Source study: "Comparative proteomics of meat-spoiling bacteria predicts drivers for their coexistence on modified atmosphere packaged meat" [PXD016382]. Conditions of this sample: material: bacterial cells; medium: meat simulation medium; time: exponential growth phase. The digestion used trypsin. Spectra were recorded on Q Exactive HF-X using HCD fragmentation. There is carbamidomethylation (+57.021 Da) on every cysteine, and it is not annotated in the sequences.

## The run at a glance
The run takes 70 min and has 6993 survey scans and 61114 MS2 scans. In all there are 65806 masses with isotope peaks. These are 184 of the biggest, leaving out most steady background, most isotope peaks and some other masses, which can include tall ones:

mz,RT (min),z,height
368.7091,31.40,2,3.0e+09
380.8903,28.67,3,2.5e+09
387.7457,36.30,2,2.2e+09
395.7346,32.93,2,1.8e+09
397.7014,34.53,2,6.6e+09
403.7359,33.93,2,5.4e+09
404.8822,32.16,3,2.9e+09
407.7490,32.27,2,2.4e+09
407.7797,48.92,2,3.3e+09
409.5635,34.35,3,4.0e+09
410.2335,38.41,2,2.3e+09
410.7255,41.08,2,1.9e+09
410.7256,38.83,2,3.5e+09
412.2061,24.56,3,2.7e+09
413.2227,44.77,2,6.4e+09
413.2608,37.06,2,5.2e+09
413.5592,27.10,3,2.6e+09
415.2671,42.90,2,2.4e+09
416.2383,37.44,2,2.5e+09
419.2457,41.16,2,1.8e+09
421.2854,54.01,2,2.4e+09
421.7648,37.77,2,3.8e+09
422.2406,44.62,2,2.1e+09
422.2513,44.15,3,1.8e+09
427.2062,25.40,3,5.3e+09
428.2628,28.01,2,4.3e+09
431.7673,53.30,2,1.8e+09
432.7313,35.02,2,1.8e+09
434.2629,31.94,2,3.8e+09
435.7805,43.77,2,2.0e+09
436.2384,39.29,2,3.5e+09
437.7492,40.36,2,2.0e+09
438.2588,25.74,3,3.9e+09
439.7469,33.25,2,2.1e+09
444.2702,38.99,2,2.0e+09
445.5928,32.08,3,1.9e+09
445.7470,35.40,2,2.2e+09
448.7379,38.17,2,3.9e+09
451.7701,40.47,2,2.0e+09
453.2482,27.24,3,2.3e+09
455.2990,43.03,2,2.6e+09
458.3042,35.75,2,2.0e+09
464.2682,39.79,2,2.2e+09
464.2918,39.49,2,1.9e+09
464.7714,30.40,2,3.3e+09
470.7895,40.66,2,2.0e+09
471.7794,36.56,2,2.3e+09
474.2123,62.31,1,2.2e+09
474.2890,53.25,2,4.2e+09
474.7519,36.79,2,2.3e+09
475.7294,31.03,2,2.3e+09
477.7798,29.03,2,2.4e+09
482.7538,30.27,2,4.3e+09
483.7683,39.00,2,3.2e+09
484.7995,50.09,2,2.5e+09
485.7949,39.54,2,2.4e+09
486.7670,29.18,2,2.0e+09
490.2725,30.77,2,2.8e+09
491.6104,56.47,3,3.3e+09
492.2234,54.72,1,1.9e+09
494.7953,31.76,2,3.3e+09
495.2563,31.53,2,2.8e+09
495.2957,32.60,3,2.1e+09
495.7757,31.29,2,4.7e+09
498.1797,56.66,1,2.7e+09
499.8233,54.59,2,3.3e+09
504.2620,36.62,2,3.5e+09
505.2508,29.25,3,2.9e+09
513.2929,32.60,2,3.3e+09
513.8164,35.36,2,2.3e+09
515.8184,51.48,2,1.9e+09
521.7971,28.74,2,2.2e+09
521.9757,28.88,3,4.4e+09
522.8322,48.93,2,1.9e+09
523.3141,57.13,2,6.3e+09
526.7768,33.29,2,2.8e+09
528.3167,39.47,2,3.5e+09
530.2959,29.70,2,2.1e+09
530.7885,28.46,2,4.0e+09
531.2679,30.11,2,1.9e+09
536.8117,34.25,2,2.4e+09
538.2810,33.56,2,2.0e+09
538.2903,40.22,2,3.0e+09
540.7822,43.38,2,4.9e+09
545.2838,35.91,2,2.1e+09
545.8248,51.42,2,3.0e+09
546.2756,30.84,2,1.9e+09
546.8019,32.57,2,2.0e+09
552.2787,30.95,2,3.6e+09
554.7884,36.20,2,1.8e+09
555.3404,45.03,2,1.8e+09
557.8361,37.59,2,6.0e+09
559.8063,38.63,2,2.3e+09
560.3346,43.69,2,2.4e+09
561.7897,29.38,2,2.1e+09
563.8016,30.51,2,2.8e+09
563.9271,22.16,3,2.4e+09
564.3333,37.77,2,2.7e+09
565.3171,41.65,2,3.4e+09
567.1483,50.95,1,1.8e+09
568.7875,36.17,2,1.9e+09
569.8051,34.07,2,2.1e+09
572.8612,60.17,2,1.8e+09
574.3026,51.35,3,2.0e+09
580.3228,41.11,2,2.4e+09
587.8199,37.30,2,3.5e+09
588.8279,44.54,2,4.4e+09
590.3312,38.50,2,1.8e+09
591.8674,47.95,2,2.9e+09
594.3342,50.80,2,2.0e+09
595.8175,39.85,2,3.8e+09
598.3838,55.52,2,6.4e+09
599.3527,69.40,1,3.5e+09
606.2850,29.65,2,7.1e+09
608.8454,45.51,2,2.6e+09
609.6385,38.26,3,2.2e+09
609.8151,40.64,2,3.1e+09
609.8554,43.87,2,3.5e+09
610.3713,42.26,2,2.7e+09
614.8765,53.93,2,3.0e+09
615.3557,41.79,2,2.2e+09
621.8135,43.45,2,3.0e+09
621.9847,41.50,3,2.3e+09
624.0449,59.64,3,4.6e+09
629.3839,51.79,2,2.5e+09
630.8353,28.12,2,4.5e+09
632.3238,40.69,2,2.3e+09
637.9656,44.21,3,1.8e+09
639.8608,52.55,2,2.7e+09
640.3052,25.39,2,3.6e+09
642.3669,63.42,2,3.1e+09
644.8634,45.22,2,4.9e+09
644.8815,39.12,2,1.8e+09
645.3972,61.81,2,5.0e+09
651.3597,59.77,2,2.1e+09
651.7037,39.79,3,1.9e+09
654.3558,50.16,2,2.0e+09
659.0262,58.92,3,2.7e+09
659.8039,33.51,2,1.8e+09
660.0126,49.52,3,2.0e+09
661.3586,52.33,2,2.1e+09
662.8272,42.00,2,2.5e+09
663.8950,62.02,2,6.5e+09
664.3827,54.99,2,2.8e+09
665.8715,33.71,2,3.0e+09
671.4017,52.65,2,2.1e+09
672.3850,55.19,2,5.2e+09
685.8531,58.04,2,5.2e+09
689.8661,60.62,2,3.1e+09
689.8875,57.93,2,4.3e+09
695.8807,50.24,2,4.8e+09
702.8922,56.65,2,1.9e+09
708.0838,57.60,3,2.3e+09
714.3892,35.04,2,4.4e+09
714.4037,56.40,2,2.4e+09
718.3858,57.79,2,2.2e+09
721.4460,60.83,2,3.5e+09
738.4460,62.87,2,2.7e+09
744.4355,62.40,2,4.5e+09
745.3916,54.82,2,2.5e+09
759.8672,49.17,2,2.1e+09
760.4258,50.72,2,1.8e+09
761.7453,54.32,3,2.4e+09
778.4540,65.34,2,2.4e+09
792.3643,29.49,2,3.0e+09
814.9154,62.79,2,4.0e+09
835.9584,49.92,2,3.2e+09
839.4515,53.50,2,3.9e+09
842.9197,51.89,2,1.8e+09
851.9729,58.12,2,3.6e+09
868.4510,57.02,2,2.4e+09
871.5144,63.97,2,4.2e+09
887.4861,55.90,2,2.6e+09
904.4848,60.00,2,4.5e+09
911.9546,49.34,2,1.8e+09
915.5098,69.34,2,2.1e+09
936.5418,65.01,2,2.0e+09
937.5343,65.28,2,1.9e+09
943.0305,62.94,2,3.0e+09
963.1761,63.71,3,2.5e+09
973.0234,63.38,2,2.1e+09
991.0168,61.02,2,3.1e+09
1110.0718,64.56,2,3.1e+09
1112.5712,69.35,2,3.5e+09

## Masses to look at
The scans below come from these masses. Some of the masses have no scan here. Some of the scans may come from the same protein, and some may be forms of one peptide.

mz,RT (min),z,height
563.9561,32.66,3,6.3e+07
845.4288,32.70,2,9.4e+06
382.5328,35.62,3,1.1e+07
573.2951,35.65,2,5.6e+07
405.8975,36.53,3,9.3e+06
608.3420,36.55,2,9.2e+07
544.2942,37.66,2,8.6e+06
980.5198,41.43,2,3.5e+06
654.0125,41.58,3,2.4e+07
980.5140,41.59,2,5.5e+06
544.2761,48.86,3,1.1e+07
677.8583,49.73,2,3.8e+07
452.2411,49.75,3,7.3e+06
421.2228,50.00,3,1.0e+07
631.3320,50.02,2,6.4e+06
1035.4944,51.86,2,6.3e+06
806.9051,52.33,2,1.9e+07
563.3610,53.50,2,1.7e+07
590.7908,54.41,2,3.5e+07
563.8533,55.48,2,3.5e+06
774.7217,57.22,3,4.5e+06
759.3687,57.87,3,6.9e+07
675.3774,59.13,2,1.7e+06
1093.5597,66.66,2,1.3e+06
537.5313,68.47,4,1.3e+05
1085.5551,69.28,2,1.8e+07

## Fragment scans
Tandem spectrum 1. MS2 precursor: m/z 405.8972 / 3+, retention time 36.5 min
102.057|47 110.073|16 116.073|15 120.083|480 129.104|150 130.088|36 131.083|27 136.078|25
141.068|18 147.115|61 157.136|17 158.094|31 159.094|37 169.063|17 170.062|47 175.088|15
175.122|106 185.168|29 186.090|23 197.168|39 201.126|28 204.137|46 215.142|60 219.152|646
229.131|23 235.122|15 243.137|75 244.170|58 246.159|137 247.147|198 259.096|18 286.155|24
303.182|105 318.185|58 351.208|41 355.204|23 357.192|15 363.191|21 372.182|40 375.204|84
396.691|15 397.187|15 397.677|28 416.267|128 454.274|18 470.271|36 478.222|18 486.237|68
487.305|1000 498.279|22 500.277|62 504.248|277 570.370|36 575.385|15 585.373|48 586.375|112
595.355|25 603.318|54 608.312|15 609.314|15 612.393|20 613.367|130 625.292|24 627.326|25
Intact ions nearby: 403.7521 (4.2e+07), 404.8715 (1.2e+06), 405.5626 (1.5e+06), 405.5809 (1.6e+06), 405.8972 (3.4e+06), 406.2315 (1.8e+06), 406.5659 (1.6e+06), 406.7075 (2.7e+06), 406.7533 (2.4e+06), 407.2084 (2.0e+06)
Assignments: immonium E at 102.057, y1-NH3 at 158.094, y1 at 175.122, y2-NH3 at 229.131, y2 at 246.159, y3-H2O at 357.192, y3 at 375.204, y4-H2O at 486.237, b4 at 500.277, y4 at 504.248, a5 at 585.373, b5-H2O at 595.355, y5 at 603.318, b5 at 613.367
Best candidate: KIEELVEEAR
Assignment confidence: 99%

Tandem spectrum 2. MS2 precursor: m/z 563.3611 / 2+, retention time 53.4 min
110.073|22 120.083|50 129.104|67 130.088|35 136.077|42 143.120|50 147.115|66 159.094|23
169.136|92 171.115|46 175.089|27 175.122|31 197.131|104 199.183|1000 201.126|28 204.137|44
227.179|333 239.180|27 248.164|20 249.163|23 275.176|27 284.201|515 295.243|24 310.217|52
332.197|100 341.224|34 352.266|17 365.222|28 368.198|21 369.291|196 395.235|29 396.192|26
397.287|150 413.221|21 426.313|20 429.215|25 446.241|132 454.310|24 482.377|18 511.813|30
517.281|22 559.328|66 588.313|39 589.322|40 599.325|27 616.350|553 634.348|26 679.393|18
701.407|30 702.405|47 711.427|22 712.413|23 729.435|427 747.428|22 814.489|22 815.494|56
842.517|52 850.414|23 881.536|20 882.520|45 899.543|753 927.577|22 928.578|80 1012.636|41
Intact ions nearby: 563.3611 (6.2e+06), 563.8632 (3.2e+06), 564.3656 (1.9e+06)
Assignments: y1-H2O at 129.104, y1-NH3 at 130.088, IG-CO internal at 143.120, y1 at 147.115, IG internal at 171.115, a2 at 199.183, y2 at 204.137, b2 at 227.179, y3 at 275.176, b3 at 284.201, y4 at 332.197, GLIG internal at 341.224, y8²⁺ at 365.222, a4 at 369.291, b4 at 397.287, y5-NH3 at 429.215, y5 at 446.241, y6 at 559.328, y7-NH3 at 599.325, y7 at 616.350, y8-NH3 at 712.413, y8 at 729.435, y9 at 842.517, y10-NH3 at 882.520, y10 at 899.543, y11 at 1012.636
Best candidate: LIGLIGLNGAGK
Assignment confidence: 99%

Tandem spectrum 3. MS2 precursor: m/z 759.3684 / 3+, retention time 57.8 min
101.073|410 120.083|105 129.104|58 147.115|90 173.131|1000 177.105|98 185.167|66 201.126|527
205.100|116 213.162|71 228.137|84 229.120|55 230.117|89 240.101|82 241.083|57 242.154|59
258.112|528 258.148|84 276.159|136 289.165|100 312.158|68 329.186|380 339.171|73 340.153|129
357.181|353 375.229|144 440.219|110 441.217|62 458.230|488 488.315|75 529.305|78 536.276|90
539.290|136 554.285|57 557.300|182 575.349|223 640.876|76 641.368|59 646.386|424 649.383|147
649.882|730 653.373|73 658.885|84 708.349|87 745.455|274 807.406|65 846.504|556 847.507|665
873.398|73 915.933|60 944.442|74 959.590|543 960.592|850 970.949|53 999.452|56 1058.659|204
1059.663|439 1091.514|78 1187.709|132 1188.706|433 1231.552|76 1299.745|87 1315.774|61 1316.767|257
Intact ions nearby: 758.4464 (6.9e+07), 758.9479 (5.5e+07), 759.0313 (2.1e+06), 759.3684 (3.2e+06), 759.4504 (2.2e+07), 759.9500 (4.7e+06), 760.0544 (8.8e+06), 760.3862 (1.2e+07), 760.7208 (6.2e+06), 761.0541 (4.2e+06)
Assignments: no ion series assigned
Best candidate: no reliable match

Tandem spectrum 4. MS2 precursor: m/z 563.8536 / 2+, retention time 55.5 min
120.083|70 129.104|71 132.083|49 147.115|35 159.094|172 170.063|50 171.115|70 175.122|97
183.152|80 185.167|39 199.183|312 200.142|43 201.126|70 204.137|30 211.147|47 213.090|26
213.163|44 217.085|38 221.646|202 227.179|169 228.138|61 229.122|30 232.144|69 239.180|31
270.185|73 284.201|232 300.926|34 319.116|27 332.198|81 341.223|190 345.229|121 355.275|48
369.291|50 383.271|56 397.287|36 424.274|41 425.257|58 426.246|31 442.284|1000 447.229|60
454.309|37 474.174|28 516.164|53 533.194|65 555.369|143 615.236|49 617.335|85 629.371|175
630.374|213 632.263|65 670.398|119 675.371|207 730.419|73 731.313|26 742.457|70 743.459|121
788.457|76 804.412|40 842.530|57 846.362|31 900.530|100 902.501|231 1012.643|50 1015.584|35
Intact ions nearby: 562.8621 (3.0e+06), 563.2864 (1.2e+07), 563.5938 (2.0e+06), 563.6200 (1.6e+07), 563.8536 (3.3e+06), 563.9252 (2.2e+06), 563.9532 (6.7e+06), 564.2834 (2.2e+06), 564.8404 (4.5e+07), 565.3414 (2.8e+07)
Against scan 2, this peptide measures about 0.99 Da heavier. Shared peaks include scan 2's b2, b3, b4, y1, y2 and y4. Moved by the same mass: scan 2's y5 to 447.229, y7 to 617.335, y8 to 730.419, y10 to 900.530.
Assignments: y1-H2O at 129.104, y1 at 147.115, a2 at 199.183, y2 at 204.137, b2 at 227.179, b3 at 284.201, y4 at 332.198, a4 at 369.291, b4 at 397.287, y5 at 447.229, y7 at 617.335, y8 at 730.419, y10 at 900.530
Best candidate: LIGLIGLN[+0.9840]GAGK
Assignment confidence: 99%

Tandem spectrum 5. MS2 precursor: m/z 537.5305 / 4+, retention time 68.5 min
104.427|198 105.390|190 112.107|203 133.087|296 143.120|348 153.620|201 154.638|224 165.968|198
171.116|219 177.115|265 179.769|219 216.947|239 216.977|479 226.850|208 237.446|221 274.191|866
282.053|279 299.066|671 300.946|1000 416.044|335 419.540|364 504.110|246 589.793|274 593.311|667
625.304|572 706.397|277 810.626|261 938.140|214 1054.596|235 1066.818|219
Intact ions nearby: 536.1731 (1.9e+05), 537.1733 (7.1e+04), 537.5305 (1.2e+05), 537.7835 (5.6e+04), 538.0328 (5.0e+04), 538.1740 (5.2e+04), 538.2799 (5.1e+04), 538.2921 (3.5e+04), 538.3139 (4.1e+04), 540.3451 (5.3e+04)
Assignments: no ion series assigned
Best candidate: not identified

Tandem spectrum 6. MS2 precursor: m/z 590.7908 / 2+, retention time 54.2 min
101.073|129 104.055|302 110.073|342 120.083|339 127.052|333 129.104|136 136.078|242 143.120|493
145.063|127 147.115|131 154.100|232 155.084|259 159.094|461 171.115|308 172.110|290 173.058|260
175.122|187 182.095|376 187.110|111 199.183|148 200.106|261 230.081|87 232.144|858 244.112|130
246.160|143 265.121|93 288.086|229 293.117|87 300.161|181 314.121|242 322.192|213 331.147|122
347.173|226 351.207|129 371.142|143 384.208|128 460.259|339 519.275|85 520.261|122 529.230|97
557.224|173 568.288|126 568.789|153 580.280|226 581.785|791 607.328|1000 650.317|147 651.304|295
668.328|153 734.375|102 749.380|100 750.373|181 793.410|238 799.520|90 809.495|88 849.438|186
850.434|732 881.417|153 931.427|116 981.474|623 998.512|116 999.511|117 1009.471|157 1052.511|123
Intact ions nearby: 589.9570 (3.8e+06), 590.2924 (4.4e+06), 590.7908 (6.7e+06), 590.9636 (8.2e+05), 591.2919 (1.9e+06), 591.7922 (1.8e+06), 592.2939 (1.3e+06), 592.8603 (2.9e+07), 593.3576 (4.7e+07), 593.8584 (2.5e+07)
Assignments: a1 at 101.073, immonium M at 104.055, immonium F at 120.083, DG-CO internal at 145.063, immonium W at 159.094, a2 at 172.110, DG internal at 173.058, y1 at 175.122, b2-H2O at 182.095, b2 at 200.106, y2 at 232.144, GW internal at 244.112, b3-NH3 at 314.121, b3 at 331.147, y3 at 347.173, b4-NH3 at 371.142, y4 at 460.259, b5-NH3 at 557.224, precursor-H2O²⁺ at 581.785, y5 at 607.328, y6 at 793.410, y7 at 850.434, b8-H2O at 931.427, y8 at 981.474, y9 at 1052.511
Best candidate: QAMGWFLDGR
Assignment confidence: 99%

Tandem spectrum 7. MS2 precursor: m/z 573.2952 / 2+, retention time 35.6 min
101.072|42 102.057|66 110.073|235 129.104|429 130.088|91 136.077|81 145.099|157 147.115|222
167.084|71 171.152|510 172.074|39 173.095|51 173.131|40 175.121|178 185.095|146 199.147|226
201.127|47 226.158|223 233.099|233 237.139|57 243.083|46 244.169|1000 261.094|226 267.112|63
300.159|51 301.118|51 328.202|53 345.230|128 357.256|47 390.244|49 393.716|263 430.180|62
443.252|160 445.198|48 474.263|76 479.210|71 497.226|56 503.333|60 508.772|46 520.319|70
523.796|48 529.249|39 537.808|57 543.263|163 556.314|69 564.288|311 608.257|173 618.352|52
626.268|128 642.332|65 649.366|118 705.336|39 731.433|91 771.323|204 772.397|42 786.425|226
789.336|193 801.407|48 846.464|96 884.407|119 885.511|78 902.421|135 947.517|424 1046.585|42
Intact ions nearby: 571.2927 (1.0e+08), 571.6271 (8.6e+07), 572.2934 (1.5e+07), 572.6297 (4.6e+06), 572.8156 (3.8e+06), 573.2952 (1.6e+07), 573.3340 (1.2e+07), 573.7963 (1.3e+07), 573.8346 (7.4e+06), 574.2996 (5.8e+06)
Assignments: a1 at 102.057, immonium H at 110.073, y1-H2O at 129.104, y1-NH3 at 130.088, immonium Y at 136.077, y1 at 147.115, y2-H2O at 226.158, a2 at 233.099, VH internal at 237.139, b2-H2O at 243.083, y2 at 244.169, b2 at 261.094, HE internal at 267.112, y3 at 357.256, y6²⁺ at 393.716, HEY internal at 430.180, y7²⁺ at 443.252, b4-H2O at 479.210, b4 at 497.226, y8²⁺ at 508.772, y4 at 520.319, VHEY internal at 529.249, HEYL internal at 543.263, precursor-H2O²⁺ at 564.288, b5-H2O at 608.257, b5 at 626.268, y5 at 649.366, b6-H2O at 771.323, y6 at 786.425, b6 at 789.336, b7-H2O at 884.407, b7 at 902.421
Best candidate: EMVHEYLPK
Assignment confidence: 99%
Further peaks fit a co-eluting peptide: VVTDLDLKDK, 2+, precursor 573.33. Ions: b2 at 199.147, y3 at 390.244, y5 at 618.352, y7 at 846.464, y8 at 947.517, y9 at 1046.585

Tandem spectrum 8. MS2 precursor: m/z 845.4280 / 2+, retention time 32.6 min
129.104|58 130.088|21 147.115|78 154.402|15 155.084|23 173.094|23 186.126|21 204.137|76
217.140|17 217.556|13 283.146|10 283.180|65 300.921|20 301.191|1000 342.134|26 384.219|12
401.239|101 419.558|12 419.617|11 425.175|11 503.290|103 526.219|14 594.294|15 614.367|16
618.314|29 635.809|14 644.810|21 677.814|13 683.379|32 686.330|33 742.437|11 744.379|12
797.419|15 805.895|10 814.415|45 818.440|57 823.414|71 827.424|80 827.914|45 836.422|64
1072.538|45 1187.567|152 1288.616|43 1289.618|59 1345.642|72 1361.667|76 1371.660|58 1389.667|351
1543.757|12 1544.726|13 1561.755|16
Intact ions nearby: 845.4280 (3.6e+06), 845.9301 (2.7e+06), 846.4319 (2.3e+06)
Assignments: y1-H2O at 129.104, y1-NH3 at 130.088, y1 at 147.115, PG internal at 155.084, y2-H2O at 186.126, y2 at 204.137, a2 at 217.140, PAN internal at 283.146, y3-H2O at 283.180, y3 at 301.191, PED internal at 342.134, b3 at 401.239, y5 at 503.290, y6 at 618.314, b11-H2O²⁺ at 635.809, b11²⁺ at 644.810, b6 at 683.379, b12-H2O²⁺ at 686.330, precursor-H2O²⁺ at 836.422, b9 at 1072.538, b10 at 1187.567, b11 at 1288.616, y12 at 1289.618, a12 at 1361.667, b12-H2O at 1371.660, b12 at 1389.667
Best candidate: MIRPANYPEDTTPGK
Assignment confidence: 99%

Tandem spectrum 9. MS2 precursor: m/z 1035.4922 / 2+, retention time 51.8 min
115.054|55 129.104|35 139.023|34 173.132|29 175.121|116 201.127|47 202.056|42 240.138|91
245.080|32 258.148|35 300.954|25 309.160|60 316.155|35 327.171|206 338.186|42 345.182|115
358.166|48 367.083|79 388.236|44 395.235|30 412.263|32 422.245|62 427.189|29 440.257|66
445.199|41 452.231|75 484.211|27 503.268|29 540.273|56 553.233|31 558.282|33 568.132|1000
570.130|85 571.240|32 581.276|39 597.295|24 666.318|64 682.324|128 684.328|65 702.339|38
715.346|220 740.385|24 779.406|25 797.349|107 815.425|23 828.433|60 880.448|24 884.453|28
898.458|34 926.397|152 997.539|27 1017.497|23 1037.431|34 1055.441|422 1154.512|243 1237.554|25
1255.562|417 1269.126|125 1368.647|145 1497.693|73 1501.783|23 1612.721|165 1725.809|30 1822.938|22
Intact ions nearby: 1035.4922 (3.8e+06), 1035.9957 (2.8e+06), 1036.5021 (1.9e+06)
Assignments: SI-CO internal at 173.132, y1 at 175.121, SI internal at 201.127, b3-H2O at 240.138, DE internal at 245.080, b3 at 258.148, SID internal at 316.155, b4-H2O at 327.171, y2 at 338.186, b4 at 345.182, IDE internal at 358.166, b5-H2O at 440.257, SIDE internal at 445.199, y3 at 452.231, y4 at 581.276, y5 at 682.324, b7-H2O at 684.328, b7 at 702.339, y6 at 797.349, b8 at 815.425, b9-H2O at 898.458, y7 at 926.397, b10-H2O at 997.539, y8-H2O at 1037.431, y8 at 1055.441, y9 at 1154.512, y10-H2O at 1237.554, y10 at 1255.562, y11 at 1368.647, y12 at 1497.693, y13 at 1612.721, y14 at 1725.809
Best candidate: GSISIDELTVEEDTENYR
Assignment confidence: 99%

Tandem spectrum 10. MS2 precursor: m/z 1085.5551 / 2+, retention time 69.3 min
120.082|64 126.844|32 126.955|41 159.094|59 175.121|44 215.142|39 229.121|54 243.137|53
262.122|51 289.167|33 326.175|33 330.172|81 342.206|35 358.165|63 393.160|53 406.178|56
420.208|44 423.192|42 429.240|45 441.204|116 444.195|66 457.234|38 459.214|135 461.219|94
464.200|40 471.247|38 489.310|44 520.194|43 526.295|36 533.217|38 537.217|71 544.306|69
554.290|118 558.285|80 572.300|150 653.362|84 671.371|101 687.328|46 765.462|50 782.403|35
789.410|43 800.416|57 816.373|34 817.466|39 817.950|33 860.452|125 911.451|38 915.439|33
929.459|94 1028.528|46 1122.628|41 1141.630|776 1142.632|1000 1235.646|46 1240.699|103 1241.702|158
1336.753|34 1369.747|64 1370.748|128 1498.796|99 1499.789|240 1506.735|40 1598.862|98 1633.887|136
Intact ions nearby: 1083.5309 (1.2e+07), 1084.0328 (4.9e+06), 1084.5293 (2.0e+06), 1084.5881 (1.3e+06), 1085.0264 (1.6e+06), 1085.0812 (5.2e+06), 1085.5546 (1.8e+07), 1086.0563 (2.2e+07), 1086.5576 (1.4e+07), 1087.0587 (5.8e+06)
Assignments: immonium F at 120.082, b4 at 406.178, y4 at 489.310, b5-NH3 at 520.194, b5 at 537.217, y6 at 765.462, y9 at 1122.628, y11 at 1336.753, y14 at 1633.887
Best candidate: GSFNMPEATLDEIYIQLTK
Assignment confidence: 90%
Further peaks fit a co-eluting peptide: ELTDLVEEVPAIAQQLMNR, 2+, precursor 1085.08. Ions: y1 at 175.121, b2 at 243.137, y2 at 289.167, y3 at 420.208, b4 at 459.214, b5 at 572.300, b6 at 671.371, y6 at 789.410, b7 at 800.416, y7 at 860.452, b8 at 929.459, b9 at 1028.528, y10 at 1141.630, y11 at 1240.699, y12 at 1369.747, y13 at 1498.796

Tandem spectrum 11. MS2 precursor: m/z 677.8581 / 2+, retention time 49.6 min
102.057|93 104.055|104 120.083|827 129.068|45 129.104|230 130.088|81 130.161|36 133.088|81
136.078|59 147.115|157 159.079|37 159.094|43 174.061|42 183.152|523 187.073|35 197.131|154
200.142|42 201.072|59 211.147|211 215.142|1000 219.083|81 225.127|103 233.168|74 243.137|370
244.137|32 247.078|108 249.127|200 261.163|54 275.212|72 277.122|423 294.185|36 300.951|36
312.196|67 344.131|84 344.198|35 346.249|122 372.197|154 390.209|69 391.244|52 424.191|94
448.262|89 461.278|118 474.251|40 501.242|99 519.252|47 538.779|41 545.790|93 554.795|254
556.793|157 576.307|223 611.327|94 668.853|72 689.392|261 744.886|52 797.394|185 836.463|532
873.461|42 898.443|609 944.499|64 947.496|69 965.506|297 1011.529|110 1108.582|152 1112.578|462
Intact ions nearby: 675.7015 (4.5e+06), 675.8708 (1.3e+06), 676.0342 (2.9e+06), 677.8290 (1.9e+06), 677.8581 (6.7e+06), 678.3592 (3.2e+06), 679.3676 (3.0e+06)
Assignments: a1 at 102.057, immonium F at 120.083, y1-H2O at 129.104, y1-NH3 at 130.088, y1 at 147.115, DA-CO internal at 159.079, DA internal at 187.073, AK internal at 200.142, a2 at 215.142, b2-H2O at 225.127, IF-CO internal at 233.168, b2 at 243.137, FE-CO internal at 249.127, IF internal at 261.163, y2 at 275.212, FE internal at 277.122, y3 at 346.249, b3-H2O at 372.197, b3 at 390.209, FEF internal at 424.191, y4 at 461.278, y8-H2O²⁺ at 474.251, b4-H2O at 501.242, b4 at 519.252, y9²⁺ at 556.793, y5 at 576.307, precursor-H2O²⁺ at 668.853, y6 at 689.392, y7 at 836.463, y8-H2O at 947.496, y8 at 965.506, y9 at 1112.578
Best candidate: EIFEFIDDAKK
Assignment confidence: 99%
Further peaks fit a co-eluting peptide: MDPITGEYGPFK, 2+, precursor 677.83. Ions: b2 at 247.078, y2 at 294.185, b3 at 344.131, y4 at 448.262, y5 at 611.327, y7 at 797.394, y8 at 898.443, y9 at 1011.529, y10 at 1108.582

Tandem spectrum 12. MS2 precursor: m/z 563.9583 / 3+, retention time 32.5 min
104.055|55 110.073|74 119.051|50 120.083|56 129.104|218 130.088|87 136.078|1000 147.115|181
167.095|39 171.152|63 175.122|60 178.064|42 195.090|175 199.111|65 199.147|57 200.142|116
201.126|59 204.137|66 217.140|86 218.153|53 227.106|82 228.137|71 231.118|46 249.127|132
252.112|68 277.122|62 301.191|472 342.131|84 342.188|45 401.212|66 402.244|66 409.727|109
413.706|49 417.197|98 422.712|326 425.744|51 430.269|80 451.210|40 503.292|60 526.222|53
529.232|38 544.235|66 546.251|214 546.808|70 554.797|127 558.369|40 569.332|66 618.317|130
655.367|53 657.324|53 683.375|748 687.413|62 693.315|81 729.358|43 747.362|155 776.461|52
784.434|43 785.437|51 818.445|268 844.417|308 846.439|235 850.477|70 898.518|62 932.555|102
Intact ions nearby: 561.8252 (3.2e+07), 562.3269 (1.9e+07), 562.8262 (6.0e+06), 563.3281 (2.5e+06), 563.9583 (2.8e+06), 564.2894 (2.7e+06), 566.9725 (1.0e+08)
Same neutral mass as scan 8, at another charge and at about the same time. Recurring here: scan 8's b6, y1, y2, y3, y5 and y6.
Assignments: immonium M at 104.055, y1-H2O at 129.104, y1-NH3 at 130.088, immonium Y at 136.078, y1 at 147.115, TP internal at 199.111, b3²⁺ at 201.126, y2 at 204.137, a2 at 217.140, PE internal at 227.106, y3 at 301.191, b6²⁺ at 342.188, y4 at 402.244, y8-H2O²⁺ at 413.706, y8²⁺ at 422.712, y5 at 503.292, PEDTT internal at 544.235, b5 at 569.332, y6 at 618.317, b6 at 683.375, y7-H2O at 729.358, y7 at 747.362, a7 at 818.445, y8 at 844.417, b7 at 846.439
Best candidate: MIRPANYPEDTTPGK
Assignment confidence: 90%

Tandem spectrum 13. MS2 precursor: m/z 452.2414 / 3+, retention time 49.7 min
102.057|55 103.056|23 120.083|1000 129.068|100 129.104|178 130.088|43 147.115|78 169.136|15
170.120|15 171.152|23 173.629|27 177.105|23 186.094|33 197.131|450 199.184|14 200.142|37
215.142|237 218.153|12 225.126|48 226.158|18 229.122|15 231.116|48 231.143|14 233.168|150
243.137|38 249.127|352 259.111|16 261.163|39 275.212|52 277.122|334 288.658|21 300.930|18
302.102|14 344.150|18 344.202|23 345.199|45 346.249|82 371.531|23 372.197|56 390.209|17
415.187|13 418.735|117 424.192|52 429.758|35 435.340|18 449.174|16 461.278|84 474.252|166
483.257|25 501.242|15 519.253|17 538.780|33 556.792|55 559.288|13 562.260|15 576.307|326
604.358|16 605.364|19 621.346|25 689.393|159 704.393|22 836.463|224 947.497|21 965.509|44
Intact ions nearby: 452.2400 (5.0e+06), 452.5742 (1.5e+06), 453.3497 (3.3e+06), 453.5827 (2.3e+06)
The same neutral mass as scan 11, at another charge and at about the same time. Recurring here: that scan's y2, y3, y4, y5, y6, y7, y8 and y9²⁺.
Assignments: a1 at 102.057, immonium F at 120.083, y1-H2O at 129.104, y1-NH3 at 130.088, y1 at 147.115, y3²⁺ at 173.629, AK internal at 200.142, a2 at 215.142, b2-H2O at 225.126, ID internal at 229.122, y4²⁺ at 231.143, IF-CO internal at 233.168, b2 at 243.137, FE-CO internal at 249.127, FE-H2O internal at 259.111, IF internal at 261.163, y2 at 275.212, FE internal at 277.122, y5²⁺ at 288.658, DDA internal at 302.102, IDD internal at 344.150, y6²⁺ at 345.199, y3 at 346.249, y9³⁺ at 371.531, b3-H2O at 372.197, b3 at 390.209, IDDA internal at 415.187, y7²⁺ at 418.735, FEF internal at 424.192, y4 at 461.278, y8-H2O²⁺ at 474.252, y8²⁺ at 483.257, b4-H2O at 501.242, b4 at 519.253, y9²⁺ at 556.792, y5 at 576.307, y6 at 689.393, y7 at 836.463, y8-H2O at 947.497, y8 at 965.509
Best candidate: EIFEFIDDAKK
Assignment confidence: 99%

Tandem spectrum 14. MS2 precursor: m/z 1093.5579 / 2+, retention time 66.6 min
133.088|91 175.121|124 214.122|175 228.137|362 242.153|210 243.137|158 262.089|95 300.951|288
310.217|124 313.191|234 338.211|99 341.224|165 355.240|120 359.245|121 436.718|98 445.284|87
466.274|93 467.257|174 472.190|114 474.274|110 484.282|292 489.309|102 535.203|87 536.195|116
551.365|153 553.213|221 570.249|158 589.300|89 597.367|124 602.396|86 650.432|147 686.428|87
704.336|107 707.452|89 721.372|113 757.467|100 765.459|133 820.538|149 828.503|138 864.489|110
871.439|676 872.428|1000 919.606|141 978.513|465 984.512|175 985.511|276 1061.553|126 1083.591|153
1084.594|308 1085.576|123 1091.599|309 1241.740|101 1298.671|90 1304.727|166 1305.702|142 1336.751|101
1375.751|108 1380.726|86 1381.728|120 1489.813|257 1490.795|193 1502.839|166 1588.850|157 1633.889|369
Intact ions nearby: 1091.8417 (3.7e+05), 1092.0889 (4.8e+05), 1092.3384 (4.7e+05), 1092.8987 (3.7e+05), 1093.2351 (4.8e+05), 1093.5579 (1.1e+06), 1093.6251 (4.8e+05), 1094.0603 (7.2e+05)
Compared with scan 10, this peptide measures about 16.01 Da heavier. The peaks in common include scan 10's y4, y6, y11 and y14. Shifted by that mass: scan 10's b5 to 553.213.
Assignments: y4 at 489.309, b5-H2O at 535.203, b5 at 553.213, y5 at 602.396, y6 at 765.459, precursor-CH4SO²⁺ at 1061.553, y11 at 1336.751, y14 at 1633.889
Best candidate: GSFNM[+15.9949]PEATLDEIYIQLTK
Assignment confidence: 90%
Further peaks fit a co-eluting peptide: QLLEIVNANVIGTVFNGVER, 2+, precursor 1093.12. Ions: y1 at 175.121, b2 at 242.153, b3 at 355.240, b4 at 484.282, b5 at 597.367, y6 at 721.372, y9 at 978.513, y10 at 1091.599, y13 at 1375.751

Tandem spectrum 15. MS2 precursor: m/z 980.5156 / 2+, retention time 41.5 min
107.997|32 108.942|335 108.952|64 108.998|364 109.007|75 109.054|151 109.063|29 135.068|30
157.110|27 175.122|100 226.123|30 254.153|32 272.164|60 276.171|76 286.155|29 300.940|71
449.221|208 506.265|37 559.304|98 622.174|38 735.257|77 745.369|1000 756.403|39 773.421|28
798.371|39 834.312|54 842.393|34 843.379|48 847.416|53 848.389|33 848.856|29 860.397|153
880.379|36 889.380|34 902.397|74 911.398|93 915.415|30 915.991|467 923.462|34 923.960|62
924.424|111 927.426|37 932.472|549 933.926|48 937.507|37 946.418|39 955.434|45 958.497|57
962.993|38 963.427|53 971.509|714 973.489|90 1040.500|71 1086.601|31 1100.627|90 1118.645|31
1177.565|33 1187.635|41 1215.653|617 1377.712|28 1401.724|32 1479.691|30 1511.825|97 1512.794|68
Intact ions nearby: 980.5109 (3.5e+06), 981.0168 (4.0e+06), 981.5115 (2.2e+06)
Assignments: y1-H2O at 157.110, y1 at 175.122, PQ internal at 226.123, y3-NH3 at 286.155, b3 at 449.221, y6 at 559.304, y8 at 745.369, y15²⁺ at 756.403, y9-H2O at 842.393, y9-NH3 at 843.379, y9 at 860.397, y17²⁺ at 915.991, precursor-H2O²⁺ at 971.509, y10 at 973.489, b9 at 1100.627, b10 at 1215.653, b12 at 1401.724
Best candidate: EYRPQVTILN[+0.9840]GENAAAGR
Assignment confidence: 85%

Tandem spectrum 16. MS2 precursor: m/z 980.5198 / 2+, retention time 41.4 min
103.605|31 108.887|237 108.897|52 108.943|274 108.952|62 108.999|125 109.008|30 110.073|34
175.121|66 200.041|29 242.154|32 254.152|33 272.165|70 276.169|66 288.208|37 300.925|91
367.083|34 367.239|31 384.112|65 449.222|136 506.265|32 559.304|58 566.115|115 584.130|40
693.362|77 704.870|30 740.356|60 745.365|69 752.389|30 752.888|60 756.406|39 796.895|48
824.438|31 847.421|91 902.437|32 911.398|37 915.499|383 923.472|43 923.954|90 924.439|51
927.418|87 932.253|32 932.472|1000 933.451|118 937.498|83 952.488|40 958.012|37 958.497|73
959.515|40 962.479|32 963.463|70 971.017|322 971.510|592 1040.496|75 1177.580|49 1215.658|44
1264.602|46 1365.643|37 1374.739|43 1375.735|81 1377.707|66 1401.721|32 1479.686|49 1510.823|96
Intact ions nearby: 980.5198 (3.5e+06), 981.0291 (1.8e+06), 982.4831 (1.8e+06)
Assignments: y1 at 175.121, b3 at 449.222, y6 at 559.304, y8 at 745.365, y15²⁺ at 756.406, precursor-H2O²⁺ at 971.510, b10 at 1215.658, b12 at 1401.721
Best candidate: EYRPQVTILN[+0.9840]GENAAAGR
Assignment confidence: 20%
Alternative assignments: EYRPQVTILNGENAAAGR picked at isotope +1 (confidence 15%)

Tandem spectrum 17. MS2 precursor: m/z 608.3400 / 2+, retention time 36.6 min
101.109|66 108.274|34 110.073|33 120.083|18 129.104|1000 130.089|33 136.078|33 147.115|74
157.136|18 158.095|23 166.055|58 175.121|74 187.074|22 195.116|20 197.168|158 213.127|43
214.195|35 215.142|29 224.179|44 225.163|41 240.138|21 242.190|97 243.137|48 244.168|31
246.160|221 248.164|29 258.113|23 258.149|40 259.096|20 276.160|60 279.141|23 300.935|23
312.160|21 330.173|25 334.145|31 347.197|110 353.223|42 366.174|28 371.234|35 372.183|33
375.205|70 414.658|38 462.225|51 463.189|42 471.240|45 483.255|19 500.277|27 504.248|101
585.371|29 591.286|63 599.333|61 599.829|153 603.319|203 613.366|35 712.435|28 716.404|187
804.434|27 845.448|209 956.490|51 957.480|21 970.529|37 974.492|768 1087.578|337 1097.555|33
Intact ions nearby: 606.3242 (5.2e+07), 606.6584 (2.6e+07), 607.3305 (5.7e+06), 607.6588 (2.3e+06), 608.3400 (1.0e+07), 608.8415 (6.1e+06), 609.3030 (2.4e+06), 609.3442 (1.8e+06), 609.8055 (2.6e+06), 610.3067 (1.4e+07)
The same neutral mass as scan 1, at another charge and at about the same time. The peaks in common include scan 1's b4, b5, y1, y2, y3, y4 and y5.
Assignments: a1 at 101.109, y1-NH3 at 158.095, y1 at 175.121, a2 at 214.195, IE-CO internal at 215.142, b2-H2O at 224.179, b2-NH3 at 225.163, b2 at 242.190, IE internal at 243.137, y2 at 246.160, EE internal at 259.096, b3-H2O at 353.223, b3 at 371.234, IEE internal at 372.183, y3 at 375.205, b4-NH3 at 483.255, b4 at 500.277, y4 at 504.248, a5 at 585.371, precursor-H2O²⁺ at 599.333, precursor-NH3²⁺ at 599.829, y5 at 603.319, b5 at 613.366, b6 at 712.435, y6 at 716.404, y7 at 845.448, y8-H2O at 956.490, b8 at 970.529, y8 at 974.492, y9 at 1087.578
Best candidate: KIEELVEEAR
Assignment confidence: 99%

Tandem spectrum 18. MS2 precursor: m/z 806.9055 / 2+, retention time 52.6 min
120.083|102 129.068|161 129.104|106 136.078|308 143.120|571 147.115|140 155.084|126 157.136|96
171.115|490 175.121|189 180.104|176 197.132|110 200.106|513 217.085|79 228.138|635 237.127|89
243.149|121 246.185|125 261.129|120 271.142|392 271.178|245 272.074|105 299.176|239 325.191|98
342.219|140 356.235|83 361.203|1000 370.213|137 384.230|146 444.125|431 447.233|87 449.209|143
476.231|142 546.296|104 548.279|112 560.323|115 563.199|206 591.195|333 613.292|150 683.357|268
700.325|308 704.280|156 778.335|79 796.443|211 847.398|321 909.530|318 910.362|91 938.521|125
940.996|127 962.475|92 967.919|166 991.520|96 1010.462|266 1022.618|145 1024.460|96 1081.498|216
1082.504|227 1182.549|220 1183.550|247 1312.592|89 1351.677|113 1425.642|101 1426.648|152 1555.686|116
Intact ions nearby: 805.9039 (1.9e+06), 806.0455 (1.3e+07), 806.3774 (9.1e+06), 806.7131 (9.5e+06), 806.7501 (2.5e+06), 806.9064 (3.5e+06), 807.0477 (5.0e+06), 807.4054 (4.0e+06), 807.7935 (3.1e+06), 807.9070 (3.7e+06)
Assignments: immonium F at 120.083, y1-H2O at 129.104, y1 at 147.115, y2 at 246.185, b2 at 272.074, b4 at 444.125, y5 at 546.296, a5 at 563.199, b5 at 591.195, y6 at 683.357, b6 at 704.280, y7 at 796.443, y8 at 909.530, y9 at 1022.618
Best candidate: [-17.0265]-QCDGFILLHNGEVK
Assignment confidence: 99%

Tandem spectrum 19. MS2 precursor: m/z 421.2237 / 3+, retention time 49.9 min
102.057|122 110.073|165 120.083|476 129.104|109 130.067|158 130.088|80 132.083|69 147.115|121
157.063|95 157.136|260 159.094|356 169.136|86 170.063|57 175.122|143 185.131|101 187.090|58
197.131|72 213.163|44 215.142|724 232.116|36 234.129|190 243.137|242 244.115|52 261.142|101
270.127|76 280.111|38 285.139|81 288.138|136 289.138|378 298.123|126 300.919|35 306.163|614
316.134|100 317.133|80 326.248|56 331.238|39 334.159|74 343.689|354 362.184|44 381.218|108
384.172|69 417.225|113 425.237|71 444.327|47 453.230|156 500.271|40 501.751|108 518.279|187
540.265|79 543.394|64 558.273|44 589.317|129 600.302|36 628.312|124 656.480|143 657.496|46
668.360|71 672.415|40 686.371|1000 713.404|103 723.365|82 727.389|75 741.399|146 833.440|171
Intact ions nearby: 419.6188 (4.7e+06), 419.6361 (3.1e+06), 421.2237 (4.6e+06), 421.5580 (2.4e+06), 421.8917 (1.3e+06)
Assignments: immonium E at 102.057, immonium H at 110.073, immonium F at 120.083, y1-H2O at 129.104, y1-NH3 at 130.088, y1 at 147.115, immonium W at 159.094, a2 at 215.142, b2 at 243.137, HF internal at 285.139, EW-CO internal at 288.138, EW-H2O internal at 298.123, WF-CO internal at 306.163, EW internal at 316.134, WF internal at 334.159, y6²⁺ at 343.689, y3 at 381.218, y7²⁺ at 417.225, FPAH internal at 453.230, y4-H2O at 500.271, y8-NH3²⁺ at 501.751, y4 at 518.279, PAHFS internal at 540.265, b9²⁺ at 558.273, y5 at 589.317, y6-H2O at 668.360, y6 at 686.371, y7 at 833.440
Best candidate: LEWFPAHFSK
Assignment confidence: 99%
Further peaks fit a co-eluting peptide: AIIVIIAK, 2+, precursor 420.81. Ions: b2 at 185.131, y3 at 331.238, y4 at 444.327, y5 at 543.394, y6 at 656.480

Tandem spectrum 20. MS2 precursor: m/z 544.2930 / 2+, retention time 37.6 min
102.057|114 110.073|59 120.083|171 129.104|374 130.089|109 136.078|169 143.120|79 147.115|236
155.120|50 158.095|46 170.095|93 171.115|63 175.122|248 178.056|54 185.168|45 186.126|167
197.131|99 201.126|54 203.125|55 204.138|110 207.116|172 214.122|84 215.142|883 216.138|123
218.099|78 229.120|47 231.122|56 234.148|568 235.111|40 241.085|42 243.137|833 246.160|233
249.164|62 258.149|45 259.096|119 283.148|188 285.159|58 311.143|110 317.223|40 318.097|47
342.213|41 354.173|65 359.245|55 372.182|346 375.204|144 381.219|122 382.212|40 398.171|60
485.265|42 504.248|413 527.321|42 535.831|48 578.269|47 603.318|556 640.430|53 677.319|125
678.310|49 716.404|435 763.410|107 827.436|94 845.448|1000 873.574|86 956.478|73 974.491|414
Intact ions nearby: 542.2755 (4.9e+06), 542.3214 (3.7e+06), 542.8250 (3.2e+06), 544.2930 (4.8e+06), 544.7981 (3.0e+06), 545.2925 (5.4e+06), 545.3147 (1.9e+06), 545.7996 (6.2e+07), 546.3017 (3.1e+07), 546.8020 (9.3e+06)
Against scan 17, this peptide measures about 128.09 Da lighter. Shared peaks include scan 17's y1, y2, y3, y4, y5, y6, y7 and y8. Moved by the same mass: that scan's b3 to 243.137 (b2 here), b4 to 372.182 (b3 here), b5 to 485.265 (b4 here).
Assignments: immonium E at 102.057, y1-NH3 at 158.095, y1 at 175.122, VE-CO internal at 201.126, a2 at 215.142, VE internal at 229.120, EE-H2O internal at 241.085, b2 at 243.137, y2 at 246.160, EE internal at 259.096, b3-H2O at 354.173, b3 at 372.182, y3 at 375.204, b4 at 485.265, y4 at 504.248, y5 at 603.318, y6 at 716.404, y7-H2O at 827.436, y7 at 845.448, y8-H2O at 956.478, y8 at 974.491
Best candidate: IEELVEEAR
Assignment confidence: 99%

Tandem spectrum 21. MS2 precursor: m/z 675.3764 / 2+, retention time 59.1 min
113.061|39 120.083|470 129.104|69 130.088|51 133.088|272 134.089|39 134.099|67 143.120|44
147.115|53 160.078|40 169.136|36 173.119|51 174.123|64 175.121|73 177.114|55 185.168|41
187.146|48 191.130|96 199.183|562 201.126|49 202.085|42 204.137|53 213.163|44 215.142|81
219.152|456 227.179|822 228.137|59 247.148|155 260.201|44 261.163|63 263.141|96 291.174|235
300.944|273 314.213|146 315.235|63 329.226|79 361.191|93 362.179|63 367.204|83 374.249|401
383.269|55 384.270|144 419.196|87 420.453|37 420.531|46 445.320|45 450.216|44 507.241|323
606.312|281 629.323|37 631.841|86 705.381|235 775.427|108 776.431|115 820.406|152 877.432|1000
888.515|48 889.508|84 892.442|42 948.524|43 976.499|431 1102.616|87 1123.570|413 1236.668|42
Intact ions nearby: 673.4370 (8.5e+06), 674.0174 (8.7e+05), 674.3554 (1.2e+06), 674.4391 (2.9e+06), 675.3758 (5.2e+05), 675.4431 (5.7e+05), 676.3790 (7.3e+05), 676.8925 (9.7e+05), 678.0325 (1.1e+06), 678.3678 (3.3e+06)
Assignments: immonium F at 120.083, y1 at 175.121, a2 at 199.183, FV-CO internal at 219.152, b2 at 227.179, FV internal at 247.148, LF internal at 261.163, b3 at 374.249, FVGD internal at 419.196, y4 at 450.216, y5 at 507.241, y6 at 606.312, y7 at 705.381, y8 at 820.406, y9 at 877.432, y10 at 976.499, y11 at 1123.570
Best candidate: LLFVGDVVGSMGR
Assignment confidence: 99%

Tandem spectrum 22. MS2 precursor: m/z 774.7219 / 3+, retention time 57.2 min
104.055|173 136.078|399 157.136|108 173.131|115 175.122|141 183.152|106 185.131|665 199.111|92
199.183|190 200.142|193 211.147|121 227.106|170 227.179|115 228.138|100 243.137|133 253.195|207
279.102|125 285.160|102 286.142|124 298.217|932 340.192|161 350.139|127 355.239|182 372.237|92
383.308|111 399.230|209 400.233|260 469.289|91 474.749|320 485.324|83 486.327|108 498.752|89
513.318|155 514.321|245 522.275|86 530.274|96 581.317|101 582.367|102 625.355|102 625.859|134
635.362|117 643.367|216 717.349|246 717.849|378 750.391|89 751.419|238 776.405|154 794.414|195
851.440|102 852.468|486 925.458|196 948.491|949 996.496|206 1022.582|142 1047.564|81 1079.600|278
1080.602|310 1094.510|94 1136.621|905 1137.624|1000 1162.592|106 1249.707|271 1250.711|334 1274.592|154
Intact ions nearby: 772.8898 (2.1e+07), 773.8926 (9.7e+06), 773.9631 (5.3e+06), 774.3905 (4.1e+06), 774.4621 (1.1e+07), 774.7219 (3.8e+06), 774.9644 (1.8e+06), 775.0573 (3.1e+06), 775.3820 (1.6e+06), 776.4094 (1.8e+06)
Assignments: immonium M at 104.055, immonium Y at 136.078, y1 at 175.122, AYD internal at 350.139, y8²⁺ at 474.749, b9²⁺ at 498.752, y4 at 522.275, y5 at 635.362, y6 at 750.391, b7-H2O at 776.405, b7 at 794.414, y7 at 851.440, b8 at 925.458, y8 at 948.491, b9 at 996.496, y9 at 1047.564, y10 at 1162.592, b11 at 1274.592
Best candidate: EHIELTAMAYDVPTDIAFER picked at isotope +1
Assignment confidence: 98%

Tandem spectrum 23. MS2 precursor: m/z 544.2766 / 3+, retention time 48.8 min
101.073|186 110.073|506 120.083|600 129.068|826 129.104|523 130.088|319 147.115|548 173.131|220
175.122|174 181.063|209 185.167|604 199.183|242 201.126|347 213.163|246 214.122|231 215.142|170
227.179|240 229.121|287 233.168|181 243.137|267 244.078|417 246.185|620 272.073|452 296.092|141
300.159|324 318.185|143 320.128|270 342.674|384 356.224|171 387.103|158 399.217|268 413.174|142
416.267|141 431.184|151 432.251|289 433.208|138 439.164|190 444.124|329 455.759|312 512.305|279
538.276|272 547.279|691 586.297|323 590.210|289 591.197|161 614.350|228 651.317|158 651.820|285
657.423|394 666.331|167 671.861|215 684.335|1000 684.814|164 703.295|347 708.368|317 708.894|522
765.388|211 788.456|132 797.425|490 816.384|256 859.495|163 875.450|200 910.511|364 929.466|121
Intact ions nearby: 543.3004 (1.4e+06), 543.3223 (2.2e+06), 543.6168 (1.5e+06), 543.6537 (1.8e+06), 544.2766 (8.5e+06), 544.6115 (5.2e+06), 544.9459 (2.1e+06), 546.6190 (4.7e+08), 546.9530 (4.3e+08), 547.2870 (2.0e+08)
Assignments: a1 at 101.073, immonium H at 110.073, immonium F at 120.083, y1-H2O at 129.104, y1-NH3 at 130.088, y1 at 147.115, IL-CO internal at 199.183, EV-CO internal at 201.126, IL internal at 227.179, EV internal at 229.121, y2 at 246.185, b2-NH3 at 272.073, GFI internal at 318.185, DGF internal at 320.128, y6²⁺ at 342.674, b3-NH3 at 387.103, y7²⁺ at 399.217, y4 at 432.251, HN[+0.9840]GE internal at 439.164, b4-NH3 at 444.124, y8²⁺ at 455.759, y9²⁺ at 512.305, precursor-H2O³⁺ at 538.276, y5 at 547.279, b5-H2O at 590.210, b5-NH3 at 591.197, y11²⁺ at 614.350, y6-H2O at 666.331, y12²⁺ at 671.861, y6 at 684.335, b12-NH3²⁺ at 684.814, b6-H2O at 703.295, y7 at 797.425, b7-H2O at 816.384, y8 at 910.511, b8-H2O at 929.466
Best candidate: QCDGFILLHN[+0.9840]GEVK
Assignment confidence: 99%

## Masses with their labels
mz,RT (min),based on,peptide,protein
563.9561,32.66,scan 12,MIRPANYPEDTTPGK,TIGR00282 family metallophosphoesterase (A0AAW8RAV4)
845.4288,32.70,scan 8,MIRPANYPEDTTPGK,TIGR00282 family metallophosphoesterase (A0AAW8RAV4)
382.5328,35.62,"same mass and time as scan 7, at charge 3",EMVHEYLPK,TIGR00282 family metallophosphoesterase (A0AAW8RAV4)
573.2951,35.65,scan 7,EMVHEYLPK,TIGR00282 family metallophosphoesterase (A0AAW8RAV4)
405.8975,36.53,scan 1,KIEELVEEAR,TIGR00282 family metallophosphoesterase (A0AAW8RAV4)
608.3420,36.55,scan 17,KIEELVEEAR,TIGR00282 family metallophosphoesterase (A0AAW8RAV4)
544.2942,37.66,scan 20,IEELVEEAR,TIGR00282 family metallophosphoesterase (A0AAW8RAV4)
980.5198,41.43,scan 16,EYRPQVTILN[+0.9840]GENAAAGR (only a guess),"TIGR00282 family metallophosphoesterase (A0AAW8RAV4), if the peptide is right"
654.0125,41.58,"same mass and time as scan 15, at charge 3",EYRPQVTILN[+0.9840]GENAAAGR,TIGR00282 family metallophosphoesterase (A0AAW8RAV4)
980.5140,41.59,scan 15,EYRPQVTILN[+0.9840]GENAAAGR,TIGR00282 family metallophosphoesterase (A0AAW8RAV4)
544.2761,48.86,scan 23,QCDGFILLHN[+0.9840]GEVK,ABC transporter ATP-binding protein (A0A7Z8G547)
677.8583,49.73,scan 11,EIFEFIDDAKK,TIGR00282 family metallophosphoesterase (A0AAW8RAV4)
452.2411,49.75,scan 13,EIFEFIDDAKK,TIGR00282 family metallophosphoesterase (A0AAW8RAV4)
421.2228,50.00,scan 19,LEWFPAHFSK,ABC transporter ATP-binding protein (A0A7Z8G547)
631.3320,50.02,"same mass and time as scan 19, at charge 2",LEWFPAHFSK,ABC transporter ATP-binding protein (A0A7Z8G547)
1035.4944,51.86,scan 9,GSISIDELTVEEDTENYR,ABC transporter ATP-binding protein (A0A7Z8G547)
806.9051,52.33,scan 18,[-17.0265]-QCDGFILLHNGEVK,ABC transporter ATP-binding protein (A0A7Z8G547)
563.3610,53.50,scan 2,LIGLIGLNGAGK,ABC transporter ATP-binding protein (A0A7Z8G547)
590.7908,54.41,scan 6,QAMGWFLDGR,TIGR00282 family metallophosphoesterase (A0AAW8RAV4)
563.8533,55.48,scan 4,LIGLIGLN[+0.9840]GAGK,ABC transporter ATP-binding protein (A0A7Z8G547)
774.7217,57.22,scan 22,EHIELTAMAYDVPTDIAFER picked at isotope +1,ABC transporter ATP-binding protein (A0A7Z8G547)
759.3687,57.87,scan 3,unassigned,-
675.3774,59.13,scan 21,LLFVGDVVGSMGR,TIGR00282 family metallophosphoesterase (A0AAW8RAV4)
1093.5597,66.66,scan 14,GSFNM[+15.9949]PEATLDEIYIQLTK,ABC transporter ATP-binding protein (A0A7Z8G547)
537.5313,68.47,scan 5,unassigned,-
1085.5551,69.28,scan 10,GSFNMPEATLDEIYIQLTK,ABC transporter ATP-binding protein (A0A7Z8G547)

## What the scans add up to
- Scans 1, 6, 7, 8, 11, 12, 13, 15, 17, 20 and 21: 8 peptides of TIGR00282 family metallophosphoesterase (MX635_06760, A0AAW8RAV4). These scans cover residues 3-24, 28-45, 74-99, 131-140 and 159-168 of its 268 residues. Scan 16 may belong here too.
- Scans 2, 4, 9, 10, 14, 18, 19, 22 and 23: 6 peptides of ABC transporter ATP-binding protein (CKN69_08440, A0A7Z8G547). These scans cover residues 30-41, 57-74, 94-113, 127-136, 199-212 and 222-240 of its 244 residues.